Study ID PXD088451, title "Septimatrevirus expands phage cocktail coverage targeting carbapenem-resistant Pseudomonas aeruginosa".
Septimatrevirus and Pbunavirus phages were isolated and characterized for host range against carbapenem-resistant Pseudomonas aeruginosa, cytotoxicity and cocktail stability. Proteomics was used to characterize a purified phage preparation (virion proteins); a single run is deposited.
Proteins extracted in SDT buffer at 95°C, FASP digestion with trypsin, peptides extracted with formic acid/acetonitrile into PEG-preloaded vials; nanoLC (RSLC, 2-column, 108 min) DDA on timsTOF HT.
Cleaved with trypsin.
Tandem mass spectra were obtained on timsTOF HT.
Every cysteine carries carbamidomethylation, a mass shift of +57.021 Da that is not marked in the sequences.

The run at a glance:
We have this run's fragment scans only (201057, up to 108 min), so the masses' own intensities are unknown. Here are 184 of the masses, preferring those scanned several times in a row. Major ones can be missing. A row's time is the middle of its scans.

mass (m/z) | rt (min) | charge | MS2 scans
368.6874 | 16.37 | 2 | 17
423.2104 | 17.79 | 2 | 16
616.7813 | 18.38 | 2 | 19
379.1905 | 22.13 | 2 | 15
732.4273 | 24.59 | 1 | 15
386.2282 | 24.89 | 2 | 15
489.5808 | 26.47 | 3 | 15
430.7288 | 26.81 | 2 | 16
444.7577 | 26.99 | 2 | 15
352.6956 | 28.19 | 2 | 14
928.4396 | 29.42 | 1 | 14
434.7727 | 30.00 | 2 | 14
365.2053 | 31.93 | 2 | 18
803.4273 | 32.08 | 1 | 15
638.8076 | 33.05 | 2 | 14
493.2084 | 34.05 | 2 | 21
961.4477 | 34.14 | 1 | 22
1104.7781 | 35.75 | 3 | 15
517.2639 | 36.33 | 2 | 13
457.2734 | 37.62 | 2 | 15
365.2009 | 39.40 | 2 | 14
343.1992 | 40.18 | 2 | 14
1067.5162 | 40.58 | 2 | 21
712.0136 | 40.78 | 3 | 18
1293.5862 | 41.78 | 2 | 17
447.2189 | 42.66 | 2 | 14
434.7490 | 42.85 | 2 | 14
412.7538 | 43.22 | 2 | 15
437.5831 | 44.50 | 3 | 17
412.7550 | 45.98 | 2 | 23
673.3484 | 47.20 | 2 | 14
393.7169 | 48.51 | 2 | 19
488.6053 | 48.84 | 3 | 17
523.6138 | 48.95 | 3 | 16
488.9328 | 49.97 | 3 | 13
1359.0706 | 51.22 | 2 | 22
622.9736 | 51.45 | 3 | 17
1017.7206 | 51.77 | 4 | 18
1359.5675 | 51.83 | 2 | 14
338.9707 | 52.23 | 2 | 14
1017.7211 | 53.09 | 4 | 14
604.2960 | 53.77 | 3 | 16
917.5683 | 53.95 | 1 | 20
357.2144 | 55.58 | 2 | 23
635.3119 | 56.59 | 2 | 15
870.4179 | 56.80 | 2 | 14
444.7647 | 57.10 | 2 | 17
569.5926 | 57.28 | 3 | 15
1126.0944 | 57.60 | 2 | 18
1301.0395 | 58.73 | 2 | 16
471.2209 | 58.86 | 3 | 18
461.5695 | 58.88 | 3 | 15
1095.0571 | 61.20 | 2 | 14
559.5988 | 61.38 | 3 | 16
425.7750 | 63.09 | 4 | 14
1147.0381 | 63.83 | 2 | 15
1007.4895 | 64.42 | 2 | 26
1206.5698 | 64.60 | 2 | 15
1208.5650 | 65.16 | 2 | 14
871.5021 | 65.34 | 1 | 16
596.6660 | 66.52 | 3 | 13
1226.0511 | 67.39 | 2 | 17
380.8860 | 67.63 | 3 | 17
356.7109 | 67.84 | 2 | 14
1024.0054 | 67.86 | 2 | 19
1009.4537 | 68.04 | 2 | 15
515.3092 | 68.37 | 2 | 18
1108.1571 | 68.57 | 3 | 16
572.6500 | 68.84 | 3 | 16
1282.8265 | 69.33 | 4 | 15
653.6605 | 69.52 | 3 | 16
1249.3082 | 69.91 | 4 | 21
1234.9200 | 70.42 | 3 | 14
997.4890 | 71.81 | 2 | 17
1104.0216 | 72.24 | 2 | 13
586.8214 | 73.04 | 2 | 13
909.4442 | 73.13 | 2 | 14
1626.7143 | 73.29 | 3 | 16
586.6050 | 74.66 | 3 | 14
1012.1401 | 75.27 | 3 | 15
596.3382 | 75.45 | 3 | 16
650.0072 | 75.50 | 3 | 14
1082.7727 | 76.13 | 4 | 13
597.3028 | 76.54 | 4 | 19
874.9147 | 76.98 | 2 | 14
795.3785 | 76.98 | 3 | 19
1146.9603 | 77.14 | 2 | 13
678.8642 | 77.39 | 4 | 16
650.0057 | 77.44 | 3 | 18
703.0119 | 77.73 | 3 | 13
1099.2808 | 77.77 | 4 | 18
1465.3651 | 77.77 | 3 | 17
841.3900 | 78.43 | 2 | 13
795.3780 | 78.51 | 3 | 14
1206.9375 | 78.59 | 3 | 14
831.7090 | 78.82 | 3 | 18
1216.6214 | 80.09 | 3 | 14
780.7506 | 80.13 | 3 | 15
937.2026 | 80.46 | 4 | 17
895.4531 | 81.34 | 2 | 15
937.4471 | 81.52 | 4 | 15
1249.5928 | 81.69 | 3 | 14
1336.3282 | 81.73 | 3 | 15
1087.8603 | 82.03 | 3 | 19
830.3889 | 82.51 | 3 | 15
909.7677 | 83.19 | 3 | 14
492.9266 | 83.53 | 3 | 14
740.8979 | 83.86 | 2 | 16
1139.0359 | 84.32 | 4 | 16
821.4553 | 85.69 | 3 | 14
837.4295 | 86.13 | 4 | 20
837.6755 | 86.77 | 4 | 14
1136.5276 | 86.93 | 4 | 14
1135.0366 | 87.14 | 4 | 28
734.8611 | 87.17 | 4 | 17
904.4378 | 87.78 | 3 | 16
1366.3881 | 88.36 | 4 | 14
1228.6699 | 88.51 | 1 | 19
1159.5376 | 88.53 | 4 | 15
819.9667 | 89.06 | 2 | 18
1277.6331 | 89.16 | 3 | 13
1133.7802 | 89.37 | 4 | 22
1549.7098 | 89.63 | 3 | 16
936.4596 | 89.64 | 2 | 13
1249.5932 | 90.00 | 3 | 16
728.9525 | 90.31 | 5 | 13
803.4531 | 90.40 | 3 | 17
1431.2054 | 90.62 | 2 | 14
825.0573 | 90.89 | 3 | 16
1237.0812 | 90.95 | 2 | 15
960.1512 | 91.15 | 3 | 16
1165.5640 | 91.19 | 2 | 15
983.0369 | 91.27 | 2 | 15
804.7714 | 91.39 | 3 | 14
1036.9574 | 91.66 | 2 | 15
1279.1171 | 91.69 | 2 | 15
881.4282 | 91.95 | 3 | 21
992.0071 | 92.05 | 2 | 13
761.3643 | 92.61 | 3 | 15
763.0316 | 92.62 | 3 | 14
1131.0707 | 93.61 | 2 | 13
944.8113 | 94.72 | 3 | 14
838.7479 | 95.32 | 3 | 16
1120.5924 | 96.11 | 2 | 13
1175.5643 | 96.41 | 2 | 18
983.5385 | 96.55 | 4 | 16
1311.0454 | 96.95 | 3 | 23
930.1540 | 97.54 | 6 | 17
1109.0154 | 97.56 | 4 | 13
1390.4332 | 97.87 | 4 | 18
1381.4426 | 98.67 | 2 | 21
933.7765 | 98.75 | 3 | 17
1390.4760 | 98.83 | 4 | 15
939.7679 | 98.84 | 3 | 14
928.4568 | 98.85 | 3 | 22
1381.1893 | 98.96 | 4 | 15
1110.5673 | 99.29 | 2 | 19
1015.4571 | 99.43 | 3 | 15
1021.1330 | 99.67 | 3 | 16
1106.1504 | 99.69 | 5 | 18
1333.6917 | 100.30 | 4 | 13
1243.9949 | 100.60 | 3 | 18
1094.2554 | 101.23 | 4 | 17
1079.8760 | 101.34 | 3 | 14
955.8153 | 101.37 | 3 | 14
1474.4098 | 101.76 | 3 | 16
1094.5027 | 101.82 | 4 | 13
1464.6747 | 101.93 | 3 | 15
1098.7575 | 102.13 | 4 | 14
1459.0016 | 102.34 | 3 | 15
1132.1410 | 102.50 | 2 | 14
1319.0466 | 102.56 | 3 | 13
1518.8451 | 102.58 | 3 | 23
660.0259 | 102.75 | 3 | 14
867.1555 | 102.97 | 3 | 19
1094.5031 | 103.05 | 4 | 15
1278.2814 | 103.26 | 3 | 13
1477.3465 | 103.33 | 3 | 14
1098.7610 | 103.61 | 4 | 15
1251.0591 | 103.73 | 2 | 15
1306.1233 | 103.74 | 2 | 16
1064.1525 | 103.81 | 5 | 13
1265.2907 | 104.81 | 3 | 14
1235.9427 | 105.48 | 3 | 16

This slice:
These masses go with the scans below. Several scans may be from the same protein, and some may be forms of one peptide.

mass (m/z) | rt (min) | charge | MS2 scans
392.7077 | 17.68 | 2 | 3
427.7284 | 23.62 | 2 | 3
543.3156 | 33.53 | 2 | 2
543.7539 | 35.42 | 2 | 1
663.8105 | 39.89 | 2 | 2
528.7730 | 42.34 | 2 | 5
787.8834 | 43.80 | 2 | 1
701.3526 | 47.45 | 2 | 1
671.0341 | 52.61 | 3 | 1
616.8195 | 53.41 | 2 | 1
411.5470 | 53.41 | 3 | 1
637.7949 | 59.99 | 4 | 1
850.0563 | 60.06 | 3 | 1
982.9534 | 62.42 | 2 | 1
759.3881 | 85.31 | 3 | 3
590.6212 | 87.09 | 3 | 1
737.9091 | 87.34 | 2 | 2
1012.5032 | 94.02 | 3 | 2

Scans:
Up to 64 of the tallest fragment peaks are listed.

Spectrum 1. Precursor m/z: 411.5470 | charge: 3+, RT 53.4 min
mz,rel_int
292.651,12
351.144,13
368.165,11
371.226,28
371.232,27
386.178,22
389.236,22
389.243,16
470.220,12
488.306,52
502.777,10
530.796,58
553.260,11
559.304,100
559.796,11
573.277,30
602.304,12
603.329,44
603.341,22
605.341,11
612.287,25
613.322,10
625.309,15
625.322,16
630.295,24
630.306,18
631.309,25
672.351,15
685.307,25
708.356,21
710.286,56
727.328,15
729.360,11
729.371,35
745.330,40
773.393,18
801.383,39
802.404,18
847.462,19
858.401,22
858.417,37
Best hit: DGGRPFDVELK, 0.99
Labelled peaks:
368.165,b4-18
371.226,y3-18
386.178,b4
389.236,y3
488.306,y4
530.796,y9^2
559.304,y10^2
602.304,a6
603.329,y5
612.287,b6-18
630.295,b6
727.328,b7-18
745.330,b7
847.462,y7

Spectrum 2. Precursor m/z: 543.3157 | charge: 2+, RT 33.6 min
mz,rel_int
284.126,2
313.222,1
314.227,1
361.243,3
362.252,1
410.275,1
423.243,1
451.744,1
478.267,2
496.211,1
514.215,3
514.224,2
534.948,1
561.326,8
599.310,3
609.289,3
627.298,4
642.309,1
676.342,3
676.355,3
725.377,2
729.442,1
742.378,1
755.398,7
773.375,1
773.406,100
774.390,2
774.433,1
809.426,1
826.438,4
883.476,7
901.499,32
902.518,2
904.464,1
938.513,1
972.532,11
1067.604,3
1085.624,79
Best hit: LAKPDAETLK, 0.99
Labelled peaks:
284.126,int. PDA
313.222,b3
361.243,y3
410.275,b4
478.267,y9-17^2
514.215,int. PDAET
561.326,y5
627.298,int. PDAETL
676.355,y6
725.377,b7
755.398,y7-18
773.406,y7
826.438,b8
883.476,y8-18
901.499,y8
972.532,y9
1085.624,p

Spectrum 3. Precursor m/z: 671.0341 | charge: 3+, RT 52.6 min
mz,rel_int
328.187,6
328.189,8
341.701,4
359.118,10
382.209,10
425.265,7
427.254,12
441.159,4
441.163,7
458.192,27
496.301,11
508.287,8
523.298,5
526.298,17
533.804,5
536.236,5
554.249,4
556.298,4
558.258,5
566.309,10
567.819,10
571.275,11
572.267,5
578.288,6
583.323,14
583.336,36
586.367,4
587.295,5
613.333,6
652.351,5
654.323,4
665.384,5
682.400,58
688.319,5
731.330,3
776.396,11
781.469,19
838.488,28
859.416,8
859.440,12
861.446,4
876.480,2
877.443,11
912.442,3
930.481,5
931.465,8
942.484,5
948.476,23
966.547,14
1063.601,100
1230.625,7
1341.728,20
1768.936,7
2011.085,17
Best hit: KNPSVSYTAPGAGVVSAIHR, 0.99
Labelled peaks:
341.701,y6^2
382.209,int. PGAGV
425.265,y3
496.301,y4
508.287,b5-18
523.298,y11-18^2
526.298,b5
566.309,y5-17
567.819,y12^2
578.288,b12-18^2
583.336,y5
587.295,b12^2
613.333,b6
665.384,y6-17
682.400,y6
776.396,b7
781.469,y7
838.488,y8
859.440,b8-18
877.443,b8
930.481,b9-18
931.465,b9-17
948.476,b9
966.547,y10
1063.601,y11
1230.625,b13
1768.936,y18
2011.085,p

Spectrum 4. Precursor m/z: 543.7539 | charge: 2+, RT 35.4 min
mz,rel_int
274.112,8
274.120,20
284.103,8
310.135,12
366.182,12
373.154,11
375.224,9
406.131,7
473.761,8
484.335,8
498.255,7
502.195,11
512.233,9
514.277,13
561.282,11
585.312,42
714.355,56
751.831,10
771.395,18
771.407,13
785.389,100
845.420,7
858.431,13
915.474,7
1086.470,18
Best hit: DWAEANPQR, 0.99
Labelled peaks:
274.120,a2
284.103,b2-18
373.154,b3
502.195,b4
514.277,y4
585.312,y5
714.355,y6
785.389,y7

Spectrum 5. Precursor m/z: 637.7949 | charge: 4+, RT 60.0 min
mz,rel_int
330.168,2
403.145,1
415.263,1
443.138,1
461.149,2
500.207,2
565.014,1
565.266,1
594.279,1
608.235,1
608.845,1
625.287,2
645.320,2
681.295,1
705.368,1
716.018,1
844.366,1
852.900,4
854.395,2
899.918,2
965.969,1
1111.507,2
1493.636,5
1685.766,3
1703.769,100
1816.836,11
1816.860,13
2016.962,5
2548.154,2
Best hit: ASDEESLLPIDEHIEEGHDAEGR, 0.90
Labelled peaks:
330.168,int. ESL
403.145,b4
461.149,int. SDEE
500.207,y9^2
625.287,y11^2
681.295,y12-17^2
716.018,y19^3
899.918,y16-18^2
1493.636,y13
1685.766,y15-18
1703.769,y15
1816.836,y16
2016.962,y18
2548.154,p

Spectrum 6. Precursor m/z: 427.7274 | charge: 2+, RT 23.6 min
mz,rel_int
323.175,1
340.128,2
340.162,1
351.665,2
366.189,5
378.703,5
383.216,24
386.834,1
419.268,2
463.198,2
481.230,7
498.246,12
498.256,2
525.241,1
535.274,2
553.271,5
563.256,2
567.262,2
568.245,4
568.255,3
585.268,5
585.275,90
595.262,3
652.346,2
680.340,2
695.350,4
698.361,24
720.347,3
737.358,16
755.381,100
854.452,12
Best hit: VGLSDHAR, 0.99
Labelled peaks:
340.128,int. SDH
366.189,y3-17
383.216,y3
498.246,y4
567.262,y5-18
568.245,y5-17
585.275,y5
652.346,a7
680.340,b7
698.361,y6
755.381,y7
854.452,p

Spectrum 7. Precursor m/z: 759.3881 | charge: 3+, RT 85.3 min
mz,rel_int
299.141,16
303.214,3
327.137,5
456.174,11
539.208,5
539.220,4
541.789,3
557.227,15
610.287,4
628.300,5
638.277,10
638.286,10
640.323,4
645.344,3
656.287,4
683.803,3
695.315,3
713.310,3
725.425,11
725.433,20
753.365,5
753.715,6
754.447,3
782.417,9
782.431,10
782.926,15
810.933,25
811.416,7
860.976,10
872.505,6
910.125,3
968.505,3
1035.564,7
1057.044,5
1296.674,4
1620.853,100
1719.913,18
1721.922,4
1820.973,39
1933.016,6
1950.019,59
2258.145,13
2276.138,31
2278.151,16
Best hit: YYETVGPGLNFYFPPIDKR, 0.99
Labelled peaks:
299.141,a2
303.214,y2
327.137,b2
456.174,b3
539.208,b4-18
557.227,b4
628.300,a5
638.286,b5-18
640.323,y10-17^2
656.287,b5
713.310,b6
725.433,y6
753.715,p-17^3
782.417,y13^2
810.933,y14^2
872.505,y7
1035.564,y8
1057.044,y18^2
1296.674,y10
1620.853,y14
1719.913,y15
1820.973,y16
1950.019,y17
2276.138,p

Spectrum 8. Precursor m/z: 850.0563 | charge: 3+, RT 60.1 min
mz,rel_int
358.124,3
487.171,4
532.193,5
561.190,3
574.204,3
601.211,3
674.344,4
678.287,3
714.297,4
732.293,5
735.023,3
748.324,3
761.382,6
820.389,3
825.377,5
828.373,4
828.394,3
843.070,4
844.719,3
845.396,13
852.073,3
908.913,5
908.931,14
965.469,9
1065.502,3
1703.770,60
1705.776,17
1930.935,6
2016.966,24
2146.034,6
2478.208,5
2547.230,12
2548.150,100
Best hit: ASDEESLLPIDEHIEEGHDAEGR, 0.60
Labelled peaks:
532.193,b5
601.211,b6-18
714.297,b7-18
732.293,b7
845.396,b8
908.931,y16^2
965.469,y17^2
1703.770,y15
2016.966,y18
2146.034,y19
2548.150,p

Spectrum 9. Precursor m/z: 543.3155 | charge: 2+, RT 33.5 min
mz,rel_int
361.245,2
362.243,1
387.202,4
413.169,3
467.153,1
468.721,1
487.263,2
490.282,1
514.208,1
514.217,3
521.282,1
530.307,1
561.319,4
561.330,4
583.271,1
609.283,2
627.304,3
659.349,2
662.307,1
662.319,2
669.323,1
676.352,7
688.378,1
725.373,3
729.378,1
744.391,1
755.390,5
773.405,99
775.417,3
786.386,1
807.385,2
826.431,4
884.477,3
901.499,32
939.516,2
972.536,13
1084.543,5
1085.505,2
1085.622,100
Same precursor as scan 2 and at about the same time. Shared peaks include scan 2's b7, b8, y3, y5, y6, y7, y8 and y9.
Best hit: LAKPDAETLK, 0.99
Labelled peaks:
361.245,y3
387.202,y7^2
413.169,int. PDAE
490.282,y4
514.217,int. PDAET
561.319,y5
676.352,y6
725.373,b7
755.390,y7-18
773.405,y7
826.431,b8
884.477,y8-17
901.499,y8
939.516,b9
972.536,y9
1085.622,p

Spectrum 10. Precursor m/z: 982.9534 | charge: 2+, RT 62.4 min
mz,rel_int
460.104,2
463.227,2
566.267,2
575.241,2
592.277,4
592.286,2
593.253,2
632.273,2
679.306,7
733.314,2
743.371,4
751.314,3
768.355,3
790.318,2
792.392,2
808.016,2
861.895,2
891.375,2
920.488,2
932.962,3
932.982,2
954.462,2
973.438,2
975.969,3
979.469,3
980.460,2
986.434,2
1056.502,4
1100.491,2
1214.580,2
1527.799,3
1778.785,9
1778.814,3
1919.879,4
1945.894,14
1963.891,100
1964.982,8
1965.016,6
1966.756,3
Best hit: SVGGEYGTSATYLSEMANK, 0.99
Labelled peaks:
463.227,y4
575.241,b6-18
592.277,y5
593.253,b6
632.273,b7-18
679.306,y6
733.314,b8-18
751.314,b8
768.355,y14^2
792.392,y7
891.375,b10-18
1056.502,y9
1214.580,y11
1778.785,y17

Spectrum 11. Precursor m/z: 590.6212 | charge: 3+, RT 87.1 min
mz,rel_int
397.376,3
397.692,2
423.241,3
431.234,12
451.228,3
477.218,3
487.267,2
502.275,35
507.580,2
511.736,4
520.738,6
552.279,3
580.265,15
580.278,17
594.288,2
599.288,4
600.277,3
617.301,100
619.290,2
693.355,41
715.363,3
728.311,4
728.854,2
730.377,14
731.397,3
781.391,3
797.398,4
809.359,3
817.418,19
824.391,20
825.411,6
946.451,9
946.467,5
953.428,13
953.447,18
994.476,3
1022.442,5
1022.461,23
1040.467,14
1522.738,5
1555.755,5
Best hit: DVVHELMESLDAQQR, 0.99
Labelled peaks:
431.234,y3
451.228,b4
477.218,b8^2
502.275,y4
511.736,b9-18^2
520.738,b9^2
552.279,a5
580.278,b5
599.288,y5-18
600.277,y5-17
617.301,y5
693.355,b6
728.854,y12^2
730.377,y6
817.418,y7
824.391,b7
946.451,y8
953.447,b8
1022.461,b9-18
1040.467,b9
1555.755,y13

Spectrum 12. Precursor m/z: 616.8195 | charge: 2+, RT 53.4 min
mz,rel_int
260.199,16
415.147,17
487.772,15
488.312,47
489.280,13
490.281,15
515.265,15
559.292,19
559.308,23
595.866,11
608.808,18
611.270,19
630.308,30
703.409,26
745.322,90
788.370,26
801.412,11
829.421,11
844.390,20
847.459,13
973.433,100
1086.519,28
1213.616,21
Same neutral mass as scan 1, in a different charge state and at about the same time. Shared peaks include that scan's b6, b7, y4, y7 and y10^2.
Best hit: DGGRPFDVELK, 0.99
Labelled peaks:
260.199,y2
488.312,y4
559.308,y10^2
630.308,b6
745.322,b7
844.390,b8
847.459,y7
973.433,b9
1086.519,b10

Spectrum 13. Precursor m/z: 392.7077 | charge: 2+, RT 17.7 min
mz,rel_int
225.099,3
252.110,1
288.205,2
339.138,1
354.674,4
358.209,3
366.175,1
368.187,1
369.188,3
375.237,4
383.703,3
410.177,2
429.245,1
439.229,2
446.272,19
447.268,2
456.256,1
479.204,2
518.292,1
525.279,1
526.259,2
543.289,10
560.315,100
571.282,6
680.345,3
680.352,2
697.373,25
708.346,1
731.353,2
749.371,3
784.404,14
Best hit: SHNASLR, 0.99
Labelled peaks:
225.099,b2
252.110,int. HN
288.205,y2
339.138,b3
358.209,y3-17
375.237,y3
383.703,p-18^2
410.177,b4
429.245,y4-17
446.272,y4
479.204,b5-18
543.289,y5-17
560.315,y5
680.345,y6-17
697.373,y6
784.404,p

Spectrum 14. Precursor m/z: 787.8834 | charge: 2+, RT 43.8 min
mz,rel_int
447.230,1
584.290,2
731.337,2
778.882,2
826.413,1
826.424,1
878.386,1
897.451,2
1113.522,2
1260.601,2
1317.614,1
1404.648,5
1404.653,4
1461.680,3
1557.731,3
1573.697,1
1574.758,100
Best hit: IGSGFSEAELHGNTR, 0.99
Labelled peaks:
447.230,y4
584.290,y5
731.337,y14^2
826.413,y7
878.386,b9
897.451,y8
1113.522,y10
1260.601,y11
1317.614,y12
1404.648,y13
1461.680,y14
1574.758,p

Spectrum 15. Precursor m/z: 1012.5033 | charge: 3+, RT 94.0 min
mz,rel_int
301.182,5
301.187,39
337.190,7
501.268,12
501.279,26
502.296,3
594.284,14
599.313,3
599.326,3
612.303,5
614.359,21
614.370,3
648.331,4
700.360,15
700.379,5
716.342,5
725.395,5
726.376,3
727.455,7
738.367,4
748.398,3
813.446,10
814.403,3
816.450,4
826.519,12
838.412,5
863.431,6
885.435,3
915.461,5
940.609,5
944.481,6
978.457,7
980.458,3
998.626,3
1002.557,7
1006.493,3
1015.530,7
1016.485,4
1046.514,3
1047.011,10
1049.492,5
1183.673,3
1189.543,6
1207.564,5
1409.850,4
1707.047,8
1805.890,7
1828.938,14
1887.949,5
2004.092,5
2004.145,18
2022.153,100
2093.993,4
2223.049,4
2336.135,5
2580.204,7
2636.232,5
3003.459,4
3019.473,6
Best hit: LTFAAGSSQDAGTPGLSMLTNAMLNEGVPGK, 0.90
Labelled peaks:
301.187,y3
599.326,int. PGLSML
648.331,b7
700.360,y7
813.446,y8
863.431,b9
944.481,y9
978.457,b10
1006.493,p-18^3
1015.530,y10
1049.492,b11
1189.543,b13-18
1207.564,b13
1805.890,b19
1828.938,y18
2223.049,b23
2336.135,b24
2636.232,b27

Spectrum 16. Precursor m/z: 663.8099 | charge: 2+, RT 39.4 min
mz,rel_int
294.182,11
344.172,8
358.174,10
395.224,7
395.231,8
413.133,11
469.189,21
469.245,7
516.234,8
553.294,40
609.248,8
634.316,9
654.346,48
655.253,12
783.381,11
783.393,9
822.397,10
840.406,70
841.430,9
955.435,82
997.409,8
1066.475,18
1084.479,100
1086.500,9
Best hit: EIEDGETGTTFK, 0.99
Labelled peaks:
294.182,y2
395.231,y3
469.189,b4-18
553.294,y5
654.346,y6
655.253,b6-18
783.393,y7
822.397,y8-18
840.406,y8
955.435,y9
1066.475,y10-18
1084.479,y10

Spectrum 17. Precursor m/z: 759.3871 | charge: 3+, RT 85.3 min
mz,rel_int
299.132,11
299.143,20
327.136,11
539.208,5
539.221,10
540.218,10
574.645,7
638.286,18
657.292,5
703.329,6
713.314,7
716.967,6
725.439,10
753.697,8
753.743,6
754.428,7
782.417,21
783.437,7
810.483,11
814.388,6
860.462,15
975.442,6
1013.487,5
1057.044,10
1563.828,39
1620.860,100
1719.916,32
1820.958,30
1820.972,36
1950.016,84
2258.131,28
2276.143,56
Same precursor as scan 7 and at about the same time. Recurring here: scan 7's b6, y6, y13^2, y14, y15, y16, y17 and y18^2.
Best hit: YYETVGPGLNFYFPPIDKR, 0.90
Labelled peaks:
299.143,a2
327.136,b2
539.208,b4-18
638.286,b5-18
713.314,b6
725.439,y6
753.697,p-17^3
782.417,y13^2
860.462,y15^2
1057.044,y18^2
1563.828,y13
1620.860,y14
1719.916,y15
1820.972,y16
1950.016,y17
2276.143,p

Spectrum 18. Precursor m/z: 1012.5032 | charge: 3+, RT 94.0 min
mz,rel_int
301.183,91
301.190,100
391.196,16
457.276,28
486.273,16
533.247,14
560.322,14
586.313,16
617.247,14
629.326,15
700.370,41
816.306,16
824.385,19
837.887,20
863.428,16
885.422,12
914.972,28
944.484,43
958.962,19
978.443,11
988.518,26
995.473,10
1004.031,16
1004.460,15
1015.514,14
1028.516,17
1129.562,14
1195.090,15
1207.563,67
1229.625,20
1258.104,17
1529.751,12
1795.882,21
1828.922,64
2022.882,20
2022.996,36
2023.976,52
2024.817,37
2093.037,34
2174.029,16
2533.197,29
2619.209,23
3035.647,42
The same precursor as scan 15 and at about the same time. Recurring here: that scan's b9, b10, b13, y3, y7, y9, y10 and y18.
Best hit: LTFAAGSSQDAGTPGLSMLTNAMLNEGVPGK, 0.90
Labelled peaks:
301.190,y3
391.196,int. TFAA
457.276,y5
486.273,b5-18
586.313,y6
700.370,y7
863.428,b9
914.972,y18^2
944.484,y9
978.443,b10
1015.514,y10
1129.562,y11
1207.563,b13
1258.104,y26-17^2
1828.922,y18
2619.209,b27-17

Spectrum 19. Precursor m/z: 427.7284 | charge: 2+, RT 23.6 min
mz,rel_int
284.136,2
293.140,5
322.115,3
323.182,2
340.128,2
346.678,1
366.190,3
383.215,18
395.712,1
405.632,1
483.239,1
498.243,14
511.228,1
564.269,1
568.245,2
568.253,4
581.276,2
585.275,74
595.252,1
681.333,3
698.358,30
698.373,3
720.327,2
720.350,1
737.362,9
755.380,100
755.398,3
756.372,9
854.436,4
Same precursor as scan 6 and at about the same time. Shared peaks include that scan's y3, y4, y5, y6 and y7.
Best hit: VGLSDHAR, 0.99
Labelled peaks:
284.136,y5-18^2
293.140,y5^2
322.115,int. SDH-18
340.128,int. SDH
366.190,y3-17
383.215,y3
498.243,y4
568.245,y5-17
585.275,y5
681.333,y6-17
698.358,y6
755.380,y7

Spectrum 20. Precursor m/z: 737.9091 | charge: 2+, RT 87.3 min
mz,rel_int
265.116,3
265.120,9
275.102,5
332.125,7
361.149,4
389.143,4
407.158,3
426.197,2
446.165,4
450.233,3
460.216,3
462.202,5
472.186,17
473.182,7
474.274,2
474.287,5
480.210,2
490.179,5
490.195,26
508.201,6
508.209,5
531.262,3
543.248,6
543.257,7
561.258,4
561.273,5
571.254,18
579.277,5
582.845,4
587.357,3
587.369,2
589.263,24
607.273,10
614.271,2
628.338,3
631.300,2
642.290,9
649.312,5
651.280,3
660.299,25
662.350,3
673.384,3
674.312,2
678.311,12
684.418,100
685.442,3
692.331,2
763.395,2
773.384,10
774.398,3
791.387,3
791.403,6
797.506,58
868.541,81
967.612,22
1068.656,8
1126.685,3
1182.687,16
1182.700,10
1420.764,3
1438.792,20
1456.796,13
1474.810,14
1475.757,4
Best hit: EYGGTVALPIWIR, 0.99
Labelled peaks:
265.120,a2
275.102,b2-18
332.125,b3-18
389.143,b4-18
407.158,b4
474.287,y3
480.210,a5
490.195,b5-18
508.201,b5
579.277,a6
582.845,y11-18^2
587.369,y4
589.263,b6-18
607.273,b6
660.299,b7-18
673.384,y12^2
678.311,b7
684.418,y5
763.395,a8
773.384,b8-18
791.387,b8
797.506,y6
868.541,y7
967.612,y8
1068.656,y9
1182.700,y11
1474.810,p

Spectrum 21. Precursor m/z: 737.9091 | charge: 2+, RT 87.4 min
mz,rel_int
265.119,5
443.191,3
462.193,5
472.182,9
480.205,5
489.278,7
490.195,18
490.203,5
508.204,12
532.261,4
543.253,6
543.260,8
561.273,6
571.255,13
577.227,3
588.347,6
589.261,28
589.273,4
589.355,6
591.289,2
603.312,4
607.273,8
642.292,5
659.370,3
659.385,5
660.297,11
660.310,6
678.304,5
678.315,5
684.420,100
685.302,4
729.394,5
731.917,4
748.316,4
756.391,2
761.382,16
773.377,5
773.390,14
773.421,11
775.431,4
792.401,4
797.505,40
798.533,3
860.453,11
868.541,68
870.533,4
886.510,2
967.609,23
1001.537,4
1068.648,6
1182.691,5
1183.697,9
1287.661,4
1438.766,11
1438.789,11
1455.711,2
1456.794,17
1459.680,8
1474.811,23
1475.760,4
Same precursor as scan 20 and at about the same time. The peaks in common include that scan's b6, b7, y5, y6, y7, y8, y9 and y11.
Best hit: EYGGTVALPIWIR, 0.99
Labelled peaks:
265.119,a2
490.195,b5-18
508.204,b5
589.261,b6-18
607.273,b6
660.297,b7-18
678.304,b7
684.420,y5
729.394,p-17^2
773.377,b8-18
797.505,y6
868.541,y7
967.609,y8
1001.537,b10
1068.648,y9
1182.691,y11
1474.811,p

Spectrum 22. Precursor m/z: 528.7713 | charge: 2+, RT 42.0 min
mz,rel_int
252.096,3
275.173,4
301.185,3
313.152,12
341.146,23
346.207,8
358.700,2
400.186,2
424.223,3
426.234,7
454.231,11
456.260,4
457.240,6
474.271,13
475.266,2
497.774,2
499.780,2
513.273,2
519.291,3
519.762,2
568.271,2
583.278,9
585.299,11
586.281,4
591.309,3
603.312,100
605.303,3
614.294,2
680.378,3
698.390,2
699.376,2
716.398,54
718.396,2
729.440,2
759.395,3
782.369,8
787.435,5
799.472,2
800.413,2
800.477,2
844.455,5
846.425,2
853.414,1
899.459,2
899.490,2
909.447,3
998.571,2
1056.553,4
Best hit: (pyro)-QTGAIEQAAGK, 0.99
Labelled peaks:
252.096,b3-18
275.173,y3
313.152,a4
341.146,b4
346.207,y4
358.700,y7^2
400.186,int. EQAA
426.234,a5
454.231,b5
457.240,y5-17
474.271,y5
519.762,p-18^2
583.278,b6
585.299,y6-18
586.281,y6-17
603.312,y6
698.390,y7-18
699.376,y7-17
716.398,y7
782.369,b8
787.435,y8
844.455,y9
853.414,b9

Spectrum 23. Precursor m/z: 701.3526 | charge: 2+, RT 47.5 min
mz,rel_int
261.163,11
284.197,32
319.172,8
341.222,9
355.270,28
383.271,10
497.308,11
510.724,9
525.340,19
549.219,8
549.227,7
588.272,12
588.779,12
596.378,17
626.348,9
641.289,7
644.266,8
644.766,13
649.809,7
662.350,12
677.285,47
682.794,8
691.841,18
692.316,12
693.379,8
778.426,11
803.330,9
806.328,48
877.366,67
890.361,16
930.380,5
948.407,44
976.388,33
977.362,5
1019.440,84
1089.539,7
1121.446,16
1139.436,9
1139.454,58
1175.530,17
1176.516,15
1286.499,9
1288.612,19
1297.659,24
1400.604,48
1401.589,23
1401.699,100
Best hit: LLGVAAAEQDDSGR, 0.99
Labelled peaks:
284.197,b3
319.172,y3
525.340,b6
549.227,y5
588.272,y12^2
588.779,y12^2+i
596.378,b7
677.285,y6
806.328,y7
877.366,y8
948.407,y9
1019.440,y10
1175.530,y12
1288.612,y13
1401.699,p

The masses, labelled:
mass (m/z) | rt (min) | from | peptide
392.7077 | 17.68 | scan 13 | SHNASLR
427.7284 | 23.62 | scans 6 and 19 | VGLSDHAR
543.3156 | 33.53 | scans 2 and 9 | LAKPDAETLK
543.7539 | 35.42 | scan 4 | DWAEANPQR
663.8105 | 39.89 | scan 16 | EIEDGETGTTFK
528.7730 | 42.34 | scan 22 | (pyro)-QTGAIEQAAGK
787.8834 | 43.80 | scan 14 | IGSGFSEAELHGNTR
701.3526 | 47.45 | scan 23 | LLGVAAAEQDDSGR
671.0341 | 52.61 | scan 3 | KNPSVSYTAPGAGVVSAIHR
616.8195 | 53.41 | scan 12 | DGGRPFDVELK
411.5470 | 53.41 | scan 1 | DGGRPFDVELK
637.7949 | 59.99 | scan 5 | ASDEESLLPIDEHIEEGHDAEGR
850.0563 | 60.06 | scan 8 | ASDEESLLPIDEHIEEGHDAEGR (uncertain)
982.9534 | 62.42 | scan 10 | SVGGEYGTSATYLSEMANK
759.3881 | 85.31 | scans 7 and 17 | YYETVGPGLNFYFPPIDKR
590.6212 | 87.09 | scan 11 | DVVHELMESLDAQQR
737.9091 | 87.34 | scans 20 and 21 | EYGGTVALPIWIR
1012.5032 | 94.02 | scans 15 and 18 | LTFAAGSSQDAGTPGLSMLTNAMLNEGVPGK